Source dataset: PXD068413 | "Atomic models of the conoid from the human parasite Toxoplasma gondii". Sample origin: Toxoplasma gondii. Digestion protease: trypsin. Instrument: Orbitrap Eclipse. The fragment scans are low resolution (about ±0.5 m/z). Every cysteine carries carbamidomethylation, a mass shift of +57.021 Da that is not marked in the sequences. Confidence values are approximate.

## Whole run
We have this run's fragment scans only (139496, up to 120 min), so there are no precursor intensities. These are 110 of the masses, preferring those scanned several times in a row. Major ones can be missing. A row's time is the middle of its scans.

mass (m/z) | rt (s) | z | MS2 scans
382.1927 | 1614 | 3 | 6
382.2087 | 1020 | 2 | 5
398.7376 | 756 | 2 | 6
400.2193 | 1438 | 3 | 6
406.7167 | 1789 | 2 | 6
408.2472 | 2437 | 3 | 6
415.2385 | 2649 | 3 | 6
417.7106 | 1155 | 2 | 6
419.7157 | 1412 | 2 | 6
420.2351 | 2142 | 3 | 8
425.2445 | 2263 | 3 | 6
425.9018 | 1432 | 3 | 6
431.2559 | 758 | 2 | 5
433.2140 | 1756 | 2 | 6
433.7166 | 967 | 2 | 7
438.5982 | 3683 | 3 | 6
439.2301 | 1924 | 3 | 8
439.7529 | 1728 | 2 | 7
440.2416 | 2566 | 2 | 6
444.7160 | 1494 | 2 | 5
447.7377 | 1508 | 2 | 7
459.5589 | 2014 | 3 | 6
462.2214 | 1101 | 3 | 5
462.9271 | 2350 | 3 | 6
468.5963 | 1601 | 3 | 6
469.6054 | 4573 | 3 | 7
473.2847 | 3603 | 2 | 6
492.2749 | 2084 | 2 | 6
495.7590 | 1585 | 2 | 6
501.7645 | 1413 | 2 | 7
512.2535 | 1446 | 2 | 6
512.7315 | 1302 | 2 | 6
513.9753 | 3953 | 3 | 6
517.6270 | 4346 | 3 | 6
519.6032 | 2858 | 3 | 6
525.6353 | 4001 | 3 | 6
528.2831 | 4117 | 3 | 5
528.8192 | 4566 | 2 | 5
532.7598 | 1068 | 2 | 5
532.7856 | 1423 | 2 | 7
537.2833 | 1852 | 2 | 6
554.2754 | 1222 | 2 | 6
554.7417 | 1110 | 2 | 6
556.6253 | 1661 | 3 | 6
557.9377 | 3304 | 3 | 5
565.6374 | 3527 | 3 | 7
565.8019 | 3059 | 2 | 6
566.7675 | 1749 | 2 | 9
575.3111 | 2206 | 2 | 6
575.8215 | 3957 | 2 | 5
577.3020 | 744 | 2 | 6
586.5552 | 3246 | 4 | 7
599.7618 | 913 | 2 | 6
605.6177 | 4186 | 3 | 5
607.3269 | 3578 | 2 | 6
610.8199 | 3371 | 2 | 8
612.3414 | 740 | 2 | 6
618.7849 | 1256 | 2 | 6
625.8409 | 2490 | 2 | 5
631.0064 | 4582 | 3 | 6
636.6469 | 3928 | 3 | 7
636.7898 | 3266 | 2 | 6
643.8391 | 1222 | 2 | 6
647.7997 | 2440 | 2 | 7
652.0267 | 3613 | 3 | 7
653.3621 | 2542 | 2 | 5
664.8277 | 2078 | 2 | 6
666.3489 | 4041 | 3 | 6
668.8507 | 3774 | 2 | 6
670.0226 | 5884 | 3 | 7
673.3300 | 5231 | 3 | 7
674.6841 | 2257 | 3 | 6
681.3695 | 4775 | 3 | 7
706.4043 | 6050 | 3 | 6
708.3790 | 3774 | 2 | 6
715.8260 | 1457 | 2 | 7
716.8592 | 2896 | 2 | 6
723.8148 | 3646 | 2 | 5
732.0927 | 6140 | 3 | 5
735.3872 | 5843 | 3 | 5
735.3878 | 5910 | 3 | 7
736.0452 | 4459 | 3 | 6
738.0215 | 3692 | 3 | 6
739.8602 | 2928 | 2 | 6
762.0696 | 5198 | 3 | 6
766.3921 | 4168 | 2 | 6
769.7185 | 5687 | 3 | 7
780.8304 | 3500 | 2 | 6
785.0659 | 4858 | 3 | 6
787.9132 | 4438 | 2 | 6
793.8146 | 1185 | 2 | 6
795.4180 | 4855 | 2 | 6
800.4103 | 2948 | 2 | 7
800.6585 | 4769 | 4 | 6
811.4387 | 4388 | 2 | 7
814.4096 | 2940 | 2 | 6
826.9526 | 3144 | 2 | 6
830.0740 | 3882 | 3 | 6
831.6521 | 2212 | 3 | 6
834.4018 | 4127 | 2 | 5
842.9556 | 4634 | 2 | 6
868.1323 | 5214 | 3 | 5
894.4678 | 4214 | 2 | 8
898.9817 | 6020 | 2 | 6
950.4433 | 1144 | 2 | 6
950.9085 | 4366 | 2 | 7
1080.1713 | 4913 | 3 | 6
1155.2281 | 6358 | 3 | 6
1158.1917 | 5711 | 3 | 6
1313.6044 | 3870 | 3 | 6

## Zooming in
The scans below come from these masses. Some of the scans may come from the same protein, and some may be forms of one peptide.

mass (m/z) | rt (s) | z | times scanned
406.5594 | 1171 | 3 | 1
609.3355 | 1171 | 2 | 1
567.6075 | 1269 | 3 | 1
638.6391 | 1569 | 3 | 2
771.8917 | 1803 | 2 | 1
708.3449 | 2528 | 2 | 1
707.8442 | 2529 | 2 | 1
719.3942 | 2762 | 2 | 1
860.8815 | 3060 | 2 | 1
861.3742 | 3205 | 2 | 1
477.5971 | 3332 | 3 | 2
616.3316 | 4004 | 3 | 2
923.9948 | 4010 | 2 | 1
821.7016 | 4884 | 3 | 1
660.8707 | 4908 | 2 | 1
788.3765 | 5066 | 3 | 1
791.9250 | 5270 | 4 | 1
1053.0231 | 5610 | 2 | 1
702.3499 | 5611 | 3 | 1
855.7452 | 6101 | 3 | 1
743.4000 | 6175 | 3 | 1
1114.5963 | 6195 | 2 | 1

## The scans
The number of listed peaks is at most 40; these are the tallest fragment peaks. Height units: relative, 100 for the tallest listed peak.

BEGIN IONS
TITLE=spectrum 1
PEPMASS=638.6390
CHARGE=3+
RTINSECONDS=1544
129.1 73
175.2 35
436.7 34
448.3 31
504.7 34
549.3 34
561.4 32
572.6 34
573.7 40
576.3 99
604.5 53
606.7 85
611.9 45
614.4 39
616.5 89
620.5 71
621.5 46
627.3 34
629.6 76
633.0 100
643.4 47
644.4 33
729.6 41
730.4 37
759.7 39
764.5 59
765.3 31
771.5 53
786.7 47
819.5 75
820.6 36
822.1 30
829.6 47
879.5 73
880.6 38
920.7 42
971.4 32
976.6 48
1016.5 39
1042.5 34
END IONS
Peak identities: y1 +R (175.2); y6 (604.5); y7 +C (764.5); y9 +YD (1042.5); y10++ +T (572.6); b5 (643.4); b6 +K (771.5); b9++ +TYD (576.3); a1 (129.1); y8 or y15++ (879.5); precursor-H2O+++ (633.0); y7 M+1 (765.3)
Hits: {"REELDKTYDCSGIATR": "99%"}

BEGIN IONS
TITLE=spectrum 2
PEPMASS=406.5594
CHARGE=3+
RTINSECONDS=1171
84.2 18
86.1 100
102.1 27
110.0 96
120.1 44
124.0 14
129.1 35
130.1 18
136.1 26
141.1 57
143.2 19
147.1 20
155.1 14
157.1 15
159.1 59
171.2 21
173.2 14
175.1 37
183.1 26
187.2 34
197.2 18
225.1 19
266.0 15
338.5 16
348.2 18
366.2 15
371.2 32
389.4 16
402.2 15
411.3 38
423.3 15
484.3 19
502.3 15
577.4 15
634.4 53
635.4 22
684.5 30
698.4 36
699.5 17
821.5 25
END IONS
Peak identities: y1 +K (147.1); y3 +SH (371.2); y4 +I (484.3); y6 +SL (684.5); y7 +H (821.5); y7++ (411.3); b2 +GE (187.2); y1-H2O (129.1); y7-H2O++ (402.2); a2 (159.1); b3-H2O or y2-H2O (266.0); Imm-L/I (86.1); Imm-H (110.0)
Hits: {"GEPLHSLISHK": "99%"}

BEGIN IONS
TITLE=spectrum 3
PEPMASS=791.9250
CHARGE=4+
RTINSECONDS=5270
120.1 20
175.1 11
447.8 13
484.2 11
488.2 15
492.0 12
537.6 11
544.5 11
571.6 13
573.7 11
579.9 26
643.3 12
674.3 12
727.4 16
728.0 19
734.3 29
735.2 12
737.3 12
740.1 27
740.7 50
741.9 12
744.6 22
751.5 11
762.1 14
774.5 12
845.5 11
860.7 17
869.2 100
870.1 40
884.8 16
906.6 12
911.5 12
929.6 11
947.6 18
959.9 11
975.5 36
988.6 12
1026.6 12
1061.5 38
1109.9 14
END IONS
Peak identities: y8 (744.6); y9 +T (845.5); y10++ +H (492.0); y17++ (869.2); y17+++ (579.9); y21++ (1061.5); y22++ +P (1109.9); b9 (947.6); b11++ +PP (571.6); b22+++ (774.5); b9-H2O (929.6); b2 or y1 (175.1); y15++ or y8-NH3 (727.4); Imm-F (120.1)
Hits: {"SSKPLLSFSPPSTVPWAEGTLHTASALGVAR": "90%"}

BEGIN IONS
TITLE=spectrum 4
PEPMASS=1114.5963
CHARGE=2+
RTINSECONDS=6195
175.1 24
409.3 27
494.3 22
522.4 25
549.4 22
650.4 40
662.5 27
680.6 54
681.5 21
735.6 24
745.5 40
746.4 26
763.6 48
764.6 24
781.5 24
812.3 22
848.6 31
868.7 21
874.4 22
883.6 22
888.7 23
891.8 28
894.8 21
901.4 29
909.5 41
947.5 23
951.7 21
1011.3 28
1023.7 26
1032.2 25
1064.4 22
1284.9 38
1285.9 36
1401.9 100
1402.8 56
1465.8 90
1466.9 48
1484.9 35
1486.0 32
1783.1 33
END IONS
Peak identities: y1 +R (175.1); y12 (1465.8); y18++ (1064.4); b4 (409.3); b5 +L (522.4); b6 +Q (650.4); b7 +I (763.6); y15-H2O++ (901.4); b7-H2O (745.5); a5 (494.3); a7 (735.6); b7 M+1 (764.6); y12 M+1 (1466.9)
Hits: {"TPPLLQIPVLTAPEYCLM[Oxidation]R": "90%"}

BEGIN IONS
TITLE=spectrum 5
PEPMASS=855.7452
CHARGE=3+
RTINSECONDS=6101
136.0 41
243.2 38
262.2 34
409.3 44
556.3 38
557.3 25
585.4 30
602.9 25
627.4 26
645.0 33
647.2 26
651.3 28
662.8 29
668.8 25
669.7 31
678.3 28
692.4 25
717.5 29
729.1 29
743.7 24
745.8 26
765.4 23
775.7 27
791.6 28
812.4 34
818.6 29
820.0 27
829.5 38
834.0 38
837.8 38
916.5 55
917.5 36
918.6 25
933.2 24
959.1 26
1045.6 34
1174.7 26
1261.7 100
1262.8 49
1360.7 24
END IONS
Peak identities: y2 +SR (262.2); y3 +F (409.3); y4 +F (556.3); y5 +L (669.7); y6 +C (829.5); y7 +S (916.5); y8 +E (1045.6); y9 +E (1174.7); y10 +S (1261.7); y11 +V (1360.7); b2 +LE (243.2); b6 (627.4); y5-H2O (651.3); Imm-Y (136.0); y7 M+1 (917.5); y10 M+1 (1262.8)
Hits: {"LESPTVSSLYQVSEESCLFFSR": "99%"}

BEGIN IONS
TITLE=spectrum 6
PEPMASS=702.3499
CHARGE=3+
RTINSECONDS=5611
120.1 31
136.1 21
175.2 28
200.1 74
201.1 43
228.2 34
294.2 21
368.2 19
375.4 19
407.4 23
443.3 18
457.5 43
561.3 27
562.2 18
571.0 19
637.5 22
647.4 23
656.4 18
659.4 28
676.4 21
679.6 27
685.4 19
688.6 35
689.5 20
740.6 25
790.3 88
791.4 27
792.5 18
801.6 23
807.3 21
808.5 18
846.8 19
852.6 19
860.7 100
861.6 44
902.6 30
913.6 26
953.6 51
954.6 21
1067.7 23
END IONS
Peak identities: y1 +R (175.2); y3 +SL (375.4); y5 +AD (561.3); y6 +D (676.4); y7 +N (790.3); y8 +Y (953.6); y15++ (860.7); b2 +NI (228.2); y6-NH3 (659.4); b4-H2O (368.2); a2 (200.1); Imm-Y (136.1); y7 M+1 (791.4); y8 M+1 (954.6)
Hits: {"NISAPPVLSCLYNDADSLR": "99%"}

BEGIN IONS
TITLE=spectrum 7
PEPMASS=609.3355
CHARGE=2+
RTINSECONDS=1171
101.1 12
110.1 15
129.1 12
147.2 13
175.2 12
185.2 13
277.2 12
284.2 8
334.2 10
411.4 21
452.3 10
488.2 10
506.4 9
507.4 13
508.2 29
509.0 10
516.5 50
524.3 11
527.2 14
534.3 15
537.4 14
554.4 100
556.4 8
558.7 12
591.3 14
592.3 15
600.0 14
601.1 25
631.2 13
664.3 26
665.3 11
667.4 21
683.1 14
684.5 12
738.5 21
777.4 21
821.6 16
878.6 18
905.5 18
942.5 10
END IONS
Same neutral mass as scan 2, at another charge and at about the same time. Shared peaks include that scan's y1, y6, y7 and y7++.
Peak identities: y1 +K (147.2); y6 (684.5); y7 +H (821.6); y7++ (411.4); y9++ +PL (516.5); b5 (534.3); y6-NH3 (667.4); b3 or y2 (284.2); Imm-H (110.1)
Hits: {"GEPLHSLISHK": "99%"}

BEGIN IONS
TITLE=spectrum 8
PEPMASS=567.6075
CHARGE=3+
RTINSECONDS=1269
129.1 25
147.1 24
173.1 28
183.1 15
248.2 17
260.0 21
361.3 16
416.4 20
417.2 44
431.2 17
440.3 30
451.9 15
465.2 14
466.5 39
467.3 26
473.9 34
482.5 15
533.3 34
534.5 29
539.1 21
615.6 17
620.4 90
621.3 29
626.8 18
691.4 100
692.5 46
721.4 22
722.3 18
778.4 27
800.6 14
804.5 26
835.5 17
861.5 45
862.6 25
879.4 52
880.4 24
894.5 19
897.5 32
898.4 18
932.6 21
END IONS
Peak identities: y1 +K (147.1); y2 +T (248.2); y3 +L (361.3); y5 +GD (533.3); y6 +S (620.4); y7 +A (691.4); y8 +L (804.5); b10 (897.5); y1-H2O (129.1); b2-H2O (183.1); b8-H2O (721.4); b10-H2O (879.4); b10-H2O++ (440.3); a2 (173.1); y6 M+1 (621.3); y7 M+1 (692.5); b10-H2O M+1 (880.4); b10 M+1 (898.4)
Hits: {"EAAAHSDGGTLASGDLTK": "90%"}

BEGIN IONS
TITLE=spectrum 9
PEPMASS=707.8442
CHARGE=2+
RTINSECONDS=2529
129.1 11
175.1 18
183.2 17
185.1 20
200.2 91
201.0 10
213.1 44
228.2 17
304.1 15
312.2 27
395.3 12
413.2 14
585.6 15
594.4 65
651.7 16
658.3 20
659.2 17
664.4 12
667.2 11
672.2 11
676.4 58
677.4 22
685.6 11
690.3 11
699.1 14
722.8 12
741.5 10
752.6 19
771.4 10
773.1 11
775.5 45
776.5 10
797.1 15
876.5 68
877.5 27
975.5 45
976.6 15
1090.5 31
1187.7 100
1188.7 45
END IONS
Peak identities: y1 +R (175.1); y2 +E (304.1); y5 +NEE (676.4); y6 +V (775.5); y7 +T (876.5); y8 +V (975.5); y9 +D (1090.5); y10 +P (1187.7); y10++ (594.4); b2 +NL (228.2); y5-H2O (658.3); y10-H2O++ (585.6); a2 (200.2); precursor-H2O++ (699.1); y5 M+1 (677.4); y6 M+1 (776.5); y7 M+1 (877.5); y8 M+1 (976.6); y10 M+1 (1188.7)
Hits: {"NLPDVTVNEEER": "99%"}

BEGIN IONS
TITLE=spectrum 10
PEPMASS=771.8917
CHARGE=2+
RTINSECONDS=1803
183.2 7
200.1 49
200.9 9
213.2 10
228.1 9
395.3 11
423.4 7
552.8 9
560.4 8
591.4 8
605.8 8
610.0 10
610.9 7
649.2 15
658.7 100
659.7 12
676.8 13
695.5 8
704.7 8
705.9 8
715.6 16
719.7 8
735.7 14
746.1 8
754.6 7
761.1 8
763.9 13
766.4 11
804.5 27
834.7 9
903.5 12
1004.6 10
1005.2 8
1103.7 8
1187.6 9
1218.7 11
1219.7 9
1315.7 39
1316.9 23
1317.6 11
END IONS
Relative to scan 9, this peptide measures about 128.10 Da heavier. Recurring here: scan 9's b2. Shifted by that mass: scan 9's y5 to 804.5 (y6 here), y6 to 903.5 (y7 here), y7 to 1004.6 (y8 here), y8 to 1103.7 (y9 here), y9 to 1218.7 (y10 here).
Peak identities: y6 (804.5); y7 +V (903.5); y8 +T (1004.6); y9 +V (1103.7); y10 +D (1218.7); y10++ (610.0); y11 +P (1315.7); y11++ (658.7); b2 +NL (228.1); b4-NH3 (423.4); a2 (200.1); y10 M+1 (1219.7); y11 M+1 (1316.9)
Hits: {"NLPDVTVNEEERK": "99%"}

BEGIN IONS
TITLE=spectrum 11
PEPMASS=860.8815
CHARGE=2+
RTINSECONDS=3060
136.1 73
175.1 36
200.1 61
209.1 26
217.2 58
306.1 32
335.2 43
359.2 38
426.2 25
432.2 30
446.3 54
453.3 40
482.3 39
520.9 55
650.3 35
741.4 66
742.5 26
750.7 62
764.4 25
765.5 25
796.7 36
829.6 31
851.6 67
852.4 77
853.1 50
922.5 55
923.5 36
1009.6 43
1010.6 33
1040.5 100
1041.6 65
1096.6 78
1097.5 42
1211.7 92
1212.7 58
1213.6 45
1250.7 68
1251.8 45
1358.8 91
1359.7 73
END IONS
Peak identities: y1 +R (175.1); y3 +PS (359.2); y4 +S (446.3); y6 +GF (650.3); y7 +N (764.4); y8 +S (851.6); y8++ (426.2); y9 +A (922.5); y10 +S (1009.6); y11 +S (1096.6); y12 +D (1211.7); y13 +F (1358.8); b3 +GAA (200.1); a5 (482.3); Imm-Y (136.1); y9 M+1 (923.5); y10 M+1 (1010.6); y11 M+1 (1097.5); y12 M+1 (1212.7); y13 M+1 (1359.7)
Hits: {"GAAYFDSSASNGFSPSR": "99%"}

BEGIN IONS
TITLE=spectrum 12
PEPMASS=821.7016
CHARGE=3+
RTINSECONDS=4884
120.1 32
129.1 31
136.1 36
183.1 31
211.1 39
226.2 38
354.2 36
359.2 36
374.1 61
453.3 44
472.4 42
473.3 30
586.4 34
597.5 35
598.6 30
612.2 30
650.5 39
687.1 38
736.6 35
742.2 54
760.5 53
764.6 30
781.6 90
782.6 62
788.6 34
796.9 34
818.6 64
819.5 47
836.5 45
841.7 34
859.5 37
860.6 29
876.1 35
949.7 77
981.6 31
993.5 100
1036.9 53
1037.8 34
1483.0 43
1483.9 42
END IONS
Peak identities: y6 (650.5); y8 +EG (836.5); y15++ (818.6); y16++ +D (876.1); y19++ +SSF (1036.9); y9 or y17++ (949.7); Imm-F (120.1)
Hits: {"EDM[Oxidation]SSFDCLIDKGLEGSSDLTK": "90%"}

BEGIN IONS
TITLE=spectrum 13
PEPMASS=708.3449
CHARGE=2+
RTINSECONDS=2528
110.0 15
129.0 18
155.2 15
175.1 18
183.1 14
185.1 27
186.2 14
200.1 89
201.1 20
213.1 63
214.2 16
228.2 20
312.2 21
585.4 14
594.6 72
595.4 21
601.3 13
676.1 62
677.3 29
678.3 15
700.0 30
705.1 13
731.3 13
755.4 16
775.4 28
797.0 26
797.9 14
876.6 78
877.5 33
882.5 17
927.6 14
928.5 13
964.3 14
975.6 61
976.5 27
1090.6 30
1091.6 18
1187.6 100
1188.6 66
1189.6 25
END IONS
Peak identities: y1 +R (175.1); y5 (676.1); y6 +V (775.4); y7 +T (876.6); y8 +V (975.6); y9 +D (1090.6); y10 +P (1187.6); y10++ (594.6); b2 +NL (228.2); y10-H2O++ (585.4); a2 (200.1); y5 M+1 (677.3); y7 M+1 (877.5); y8 M+1 (976.5); y9 M+1 (1091.6); y10 M+1 (1188.6)
Hits: {"NLPDVTVNEEER isolated at M+1": "99%"}

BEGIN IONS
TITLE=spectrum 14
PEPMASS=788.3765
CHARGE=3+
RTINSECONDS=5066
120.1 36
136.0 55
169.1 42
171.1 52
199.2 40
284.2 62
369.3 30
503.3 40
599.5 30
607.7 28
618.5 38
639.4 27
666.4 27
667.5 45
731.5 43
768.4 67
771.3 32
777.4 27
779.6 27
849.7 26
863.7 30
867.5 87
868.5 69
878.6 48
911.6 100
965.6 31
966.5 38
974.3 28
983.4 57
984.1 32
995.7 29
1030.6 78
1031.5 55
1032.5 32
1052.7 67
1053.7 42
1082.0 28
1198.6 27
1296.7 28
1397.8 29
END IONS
Peak identities: y5 (503.3); y6 +D (618.5); y7 +L (731.5); y8 +F (878.6); y9 +S (965.6); y10 +S (1052.7); y13++ +PAL (667.5); b5 (639.4); b6 +E (768.4); b7 +V (867.5); b8 +Y (1030.6); b10 +PA (1198.6); Imm-F (120.1); Imm-Y (136.0); b8 M+1 (1031.5); y10 M+1 (1053.7)
Hits: {"HEDEQEVYPALSSFLDTGAVR": "99%"}

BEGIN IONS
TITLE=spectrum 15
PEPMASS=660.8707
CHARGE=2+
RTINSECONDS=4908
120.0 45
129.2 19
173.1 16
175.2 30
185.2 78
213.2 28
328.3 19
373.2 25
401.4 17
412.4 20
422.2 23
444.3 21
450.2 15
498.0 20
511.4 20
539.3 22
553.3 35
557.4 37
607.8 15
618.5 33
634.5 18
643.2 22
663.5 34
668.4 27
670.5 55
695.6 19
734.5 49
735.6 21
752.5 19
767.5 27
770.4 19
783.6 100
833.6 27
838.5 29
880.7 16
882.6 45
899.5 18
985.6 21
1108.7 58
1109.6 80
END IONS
Peak identities: y1 +R (175.2); y3 +LL (401.4); y5 +YV (663.5); y6 +A (734.5); y7 +V (833.6); y9 +DC (1108.7); b2 +LV (213.2); b3 +D (328.3); a2 (185.2); y6 M+1 (735.6)
Hits: {"LVDCVAYVLLR": "99%"}

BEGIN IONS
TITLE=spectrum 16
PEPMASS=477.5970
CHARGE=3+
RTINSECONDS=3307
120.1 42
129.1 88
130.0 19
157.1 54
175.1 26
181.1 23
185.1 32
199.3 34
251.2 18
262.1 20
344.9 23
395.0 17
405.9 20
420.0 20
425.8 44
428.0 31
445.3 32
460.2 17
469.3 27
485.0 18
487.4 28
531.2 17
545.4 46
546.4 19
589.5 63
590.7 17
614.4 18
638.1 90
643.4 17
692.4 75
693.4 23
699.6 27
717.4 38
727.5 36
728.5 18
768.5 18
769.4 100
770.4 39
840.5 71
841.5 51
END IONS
Peak identities: y1 +R (175.1); y4 +ALQ (487.4); y6 +DD (717.4); y10++ (589.5); y11++ +P (638.1); y11+++ (425.8); b2 +GV (157.1); y4-H2O (469.3); a2 (129.1)
Hits: {"GVPPLHIDDALQR": "75%"}

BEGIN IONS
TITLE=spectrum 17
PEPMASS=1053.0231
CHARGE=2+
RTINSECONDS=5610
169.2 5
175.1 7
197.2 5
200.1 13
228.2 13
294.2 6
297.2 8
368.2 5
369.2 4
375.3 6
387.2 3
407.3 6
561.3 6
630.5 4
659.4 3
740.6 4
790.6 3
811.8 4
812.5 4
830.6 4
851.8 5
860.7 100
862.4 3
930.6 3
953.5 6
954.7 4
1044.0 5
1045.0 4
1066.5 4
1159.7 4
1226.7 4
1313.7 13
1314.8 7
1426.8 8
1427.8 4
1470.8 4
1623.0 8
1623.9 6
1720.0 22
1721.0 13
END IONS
The same neutral mass as scan 6, in a different charge state and at about the same time. The peaks in common include scan 6's b2, y1, y3, y5, y7, y8 and y15++.
Peak identities: y1 +R (175.1); y3 +SL (375.3); y5 +AD (561.3); y7 +ND (790.6); y8 +Y (953.5); y9 +L (1066.5); y10 +C (1226.7); y11 +S (1313.7); y12 +L (1426.8); y14 +PV (1623.0); y15 +P (1720.0); y15++ (860.7); b2 +NI (228.2); y6-NH3 (659.4); y17-H2O++ (930.6); b3-H2O (297.2); b4-H2O (368.2); b9-NH3 (862.4); a2 (200.1); precursor-H2O++ (1044.0); y11 M+1 (1314.8); y12 M+1 (1427.8); y14 M+1 (1623.9); y15 M+1 (1721.0)
Hits: {"NISAPPVLSCLYNDADSLR": "99%"}

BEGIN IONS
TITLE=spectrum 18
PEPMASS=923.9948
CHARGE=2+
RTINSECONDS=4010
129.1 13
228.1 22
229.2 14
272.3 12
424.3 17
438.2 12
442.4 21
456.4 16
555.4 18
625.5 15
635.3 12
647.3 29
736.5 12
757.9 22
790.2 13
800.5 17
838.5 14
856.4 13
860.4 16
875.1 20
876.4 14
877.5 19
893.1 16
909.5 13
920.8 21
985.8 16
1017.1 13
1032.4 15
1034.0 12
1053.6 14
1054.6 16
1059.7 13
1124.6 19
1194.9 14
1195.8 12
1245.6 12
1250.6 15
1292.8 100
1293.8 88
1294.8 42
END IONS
Peak identities: y9 (1053.6); y10 +A (1124.6); y12 +PA (1292.8); b2 +VQ (228.1); b4 +LT (442.4); b5 +L (555.4); b4-H2O (424.3); b6-NH3 (635.3); y12 M+1 (1293.8)
Hits: {"VQLTLPAAYGYHASLSR": "90%"}

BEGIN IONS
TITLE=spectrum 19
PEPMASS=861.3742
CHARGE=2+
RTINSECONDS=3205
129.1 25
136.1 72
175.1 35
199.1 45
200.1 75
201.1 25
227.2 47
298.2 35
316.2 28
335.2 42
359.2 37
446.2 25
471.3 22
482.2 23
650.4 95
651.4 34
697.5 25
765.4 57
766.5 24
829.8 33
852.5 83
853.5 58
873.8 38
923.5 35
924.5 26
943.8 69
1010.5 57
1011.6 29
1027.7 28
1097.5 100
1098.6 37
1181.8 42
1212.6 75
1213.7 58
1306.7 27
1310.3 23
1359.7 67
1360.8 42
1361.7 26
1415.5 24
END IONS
Compared with scan 11, the neutral mass is about 0.99 Da heavier. The peaks in common include that scan's b3, y1, y3, y4 and y6.
Peak identities: y1 +R (175.1); y3 +PS (359.2); y4 +S (446.2); y6 +GF (650.4); y7 +N[Deamidated] (765.4); y9 +AS (923.5); y10 +S (1010.5); y11 +S (1097.5); y12 +D (1212.6); y13 +F (1359.7); b2 +GA (129.1); b3 +A (200.1); a5 (482.2); Imm-Y (136.1); y6 M+1 (651.4); y7 M+1 (766.5); y9 M+1 (924.5); y10 M+1 (1011.6); y11 M+1 (1098.6); y12 M+1 (1213.7); y13 M+1 (1360.8)
Hits: {"GAAYFDSSASN[Deamidated]GFSPSR": "98%"}

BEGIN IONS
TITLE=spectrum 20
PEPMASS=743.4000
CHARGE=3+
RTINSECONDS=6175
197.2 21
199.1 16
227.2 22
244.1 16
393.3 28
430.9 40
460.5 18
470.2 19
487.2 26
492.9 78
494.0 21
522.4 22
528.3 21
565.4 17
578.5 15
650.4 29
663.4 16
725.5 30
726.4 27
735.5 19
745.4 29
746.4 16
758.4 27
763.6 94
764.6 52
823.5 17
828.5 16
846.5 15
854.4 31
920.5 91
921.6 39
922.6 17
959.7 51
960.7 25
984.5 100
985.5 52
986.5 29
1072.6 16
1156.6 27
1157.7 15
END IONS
Same neutral mass as scan 4, in a different charge state and at about the same time. The peaks in common include scan 4's b5, b6 and b7.
Peak identities: y5 (758.4); y7 +PE (984.5); y7++ (492.9); y9 +TA (1156.6); y14++ (854.4); b2 +TP (199.1); b5 +PLL (522.4); b6 +Q (650.4); b7 +I (763.6); b8++ +P (430.9); b9 +V (959.7); b10 +L (1072.6); b7-H2O (745.4); a7 (735.5); y8++ or b10-H2O++ (528.3); b11-H2O++ or y9++ (578.5); b7-H2O M+1 (746.4); b7 M+1 (764.6); b9 M+1 (960.7); y7 M+1 (985.5); y9 M+1 (1157.7)
Hits: {"TPPLLQIPVLTAPEYCLM[Oxidation]R": "99%"}

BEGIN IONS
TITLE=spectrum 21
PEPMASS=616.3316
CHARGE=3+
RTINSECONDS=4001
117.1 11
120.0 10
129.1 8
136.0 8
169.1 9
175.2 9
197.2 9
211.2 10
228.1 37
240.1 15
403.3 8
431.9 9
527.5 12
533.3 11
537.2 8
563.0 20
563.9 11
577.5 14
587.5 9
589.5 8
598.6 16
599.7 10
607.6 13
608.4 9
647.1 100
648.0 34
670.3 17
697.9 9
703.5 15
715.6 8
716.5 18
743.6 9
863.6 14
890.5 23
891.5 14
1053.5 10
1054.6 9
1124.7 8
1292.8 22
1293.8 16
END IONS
Same neutral mass as scan 18, at another charge and at about the same time. Shared peaks include scan 18's b2, y9 and y10.
Peak identities: y1 +R (175.2); y5 (533.3); y6 +H (670.3); y8 +GY (890.5); y9 +Y (1053.5); y9++ (527.5); y10 +A (1124.7); y10++ (563.0); y11++ +A (598.6); y12++ +P (647.1); y12+++ (431.9); y13++ +L (703.5); b2 +VQ (228.1); b2-NH3 (211.2); Imm-Y (136.0); y8 M+1 (891.5)
Hits: {"VQLTLPAAYGYHASLSR": "99%"}

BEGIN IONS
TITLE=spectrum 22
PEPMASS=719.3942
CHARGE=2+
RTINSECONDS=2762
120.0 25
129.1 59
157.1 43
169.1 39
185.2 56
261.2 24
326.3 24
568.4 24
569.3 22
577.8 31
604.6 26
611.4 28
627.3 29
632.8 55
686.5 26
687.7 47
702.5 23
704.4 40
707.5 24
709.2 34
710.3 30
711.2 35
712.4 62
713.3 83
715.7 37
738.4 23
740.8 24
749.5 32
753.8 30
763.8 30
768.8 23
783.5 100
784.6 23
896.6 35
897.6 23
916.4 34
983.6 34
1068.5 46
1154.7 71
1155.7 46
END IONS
Peak identities: y5 (611.4); y6 +T (712.4); y7 +A (783.5); y8 +L (896.6); y9 +S (983.6); y11 +GN (1154.7); y11++ (577.8); y12++ +V (627.3); b2 +AL (185.2); a2 or y1-H2O (157.1); y7 M+1 (784.6); y8 M+1 (897.6); y11 M+1 (1155.7)
Hits: {"ALVGNSLATLEHGR": "99%"}

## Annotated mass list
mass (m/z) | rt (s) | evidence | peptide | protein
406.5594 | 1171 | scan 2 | GEPLHSLISHK | Uncharacterized protein (A0A125YIQ5)
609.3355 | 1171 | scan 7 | GEPLHSLISHK | Uncharacterized protein (A0A125YIQ5)
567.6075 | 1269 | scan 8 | EAAAHSDGGTLASGDLTK | Uncharacterized protein (A0A125YIQ5)
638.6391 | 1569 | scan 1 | REELDKTYDCSGIATR | Uncharacterized protein (A0A125YIQ5)
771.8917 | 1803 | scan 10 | NLPDVTVNEEERK | Uncharacterized protein (A0A125YIQ5)
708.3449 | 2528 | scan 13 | NLPDVTVNEEER isolated at M+1 | Uncharacterized protein (A0A125YIQ5)
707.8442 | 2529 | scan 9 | NLPDVTVNEEER | Uncharacterized protein (A0A125YIQ5)
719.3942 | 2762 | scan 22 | ALVGNSLATLEHGR | Uncharacterized protein (A0A125YIQ5)
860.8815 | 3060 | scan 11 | GAAYFDSSASNGFSPSR | Uncharacterized protein (A0A125YIQ5)
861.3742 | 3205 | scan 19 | GAAYFDSSASN[Deamidated]GFSPSR | Uncharacterized protein (A0A125YIQ5)
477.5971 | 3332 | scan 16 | GVPPLHIDDALQR (uncertain) | Uncharacterized protein (A0A125YIQ5), if the peptide is right
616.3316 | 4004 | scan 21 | VQLTLPAAYGYHASLSR | Uncharacterized protein (A0A125YIQ5)
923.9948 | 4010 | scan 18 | VQLTLPAAYGYHASLSR | Uncharacterized protein (A0A125YIQ5)
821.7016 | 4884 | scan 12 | EDM[Oxidation]SSFDCLIDKGLEGSSDLTK | Uncharacterized protein (A0A125YIQ5)
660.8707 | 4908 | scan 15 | LVDCVAYVLLR | Uncharacterized protein (A0A125YIQ5)
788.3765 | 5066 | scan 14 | HEDEQEVYPALSSFLDTGAVR | Uncharacterized protein (A0A125YIQ5)
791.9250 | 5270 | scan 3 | SSKPLLSFSPPSTVPWAEGTLHTASALGVAR | Uncharacterized protein (A0A125YIQ5)
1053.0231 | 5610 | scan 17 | NISAPPVLSCLYNDADSLR | Uncharacterized protein (A0A125YIQ5)
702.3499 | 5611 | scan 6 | NISAPPVLSCLYNDADSLR | Uncharacterized protein (A0A125YIQ5)
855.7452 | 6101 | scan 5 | LESPTVSSLYQVSEESCLFFSR | Uncharacterized protein (A0A125YIQ5)
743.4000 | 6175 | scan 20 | TPPLLQIPVLTAPEYCLM[Oxidation]R | Uncharacterized protein (A0A125YIQ5)
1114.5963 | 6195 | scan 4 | TPPLLQIPVLTAPEYCLM[Oxidation]R | Uncharacterized protein (A0A125YIQ5)

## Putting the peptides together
- Scans 1, 2, 3, 4, 5, 6, 7, 8, 9, 10, 11, 12, 13, 14, 15, 17, 18, 19, 20, 21 and 22: 15 peptides of Uncharacterized protein (TGME49_276890, A0A125YIQ5). These scans cover residues 42-60, 102-118, 193-213, 257-274, 279-297, 362-383, 435-464, 620-632, 755-771, 851-872, 1074-1115 and 1120-1130 of its 1174 residues. Scan 16 may belong here too.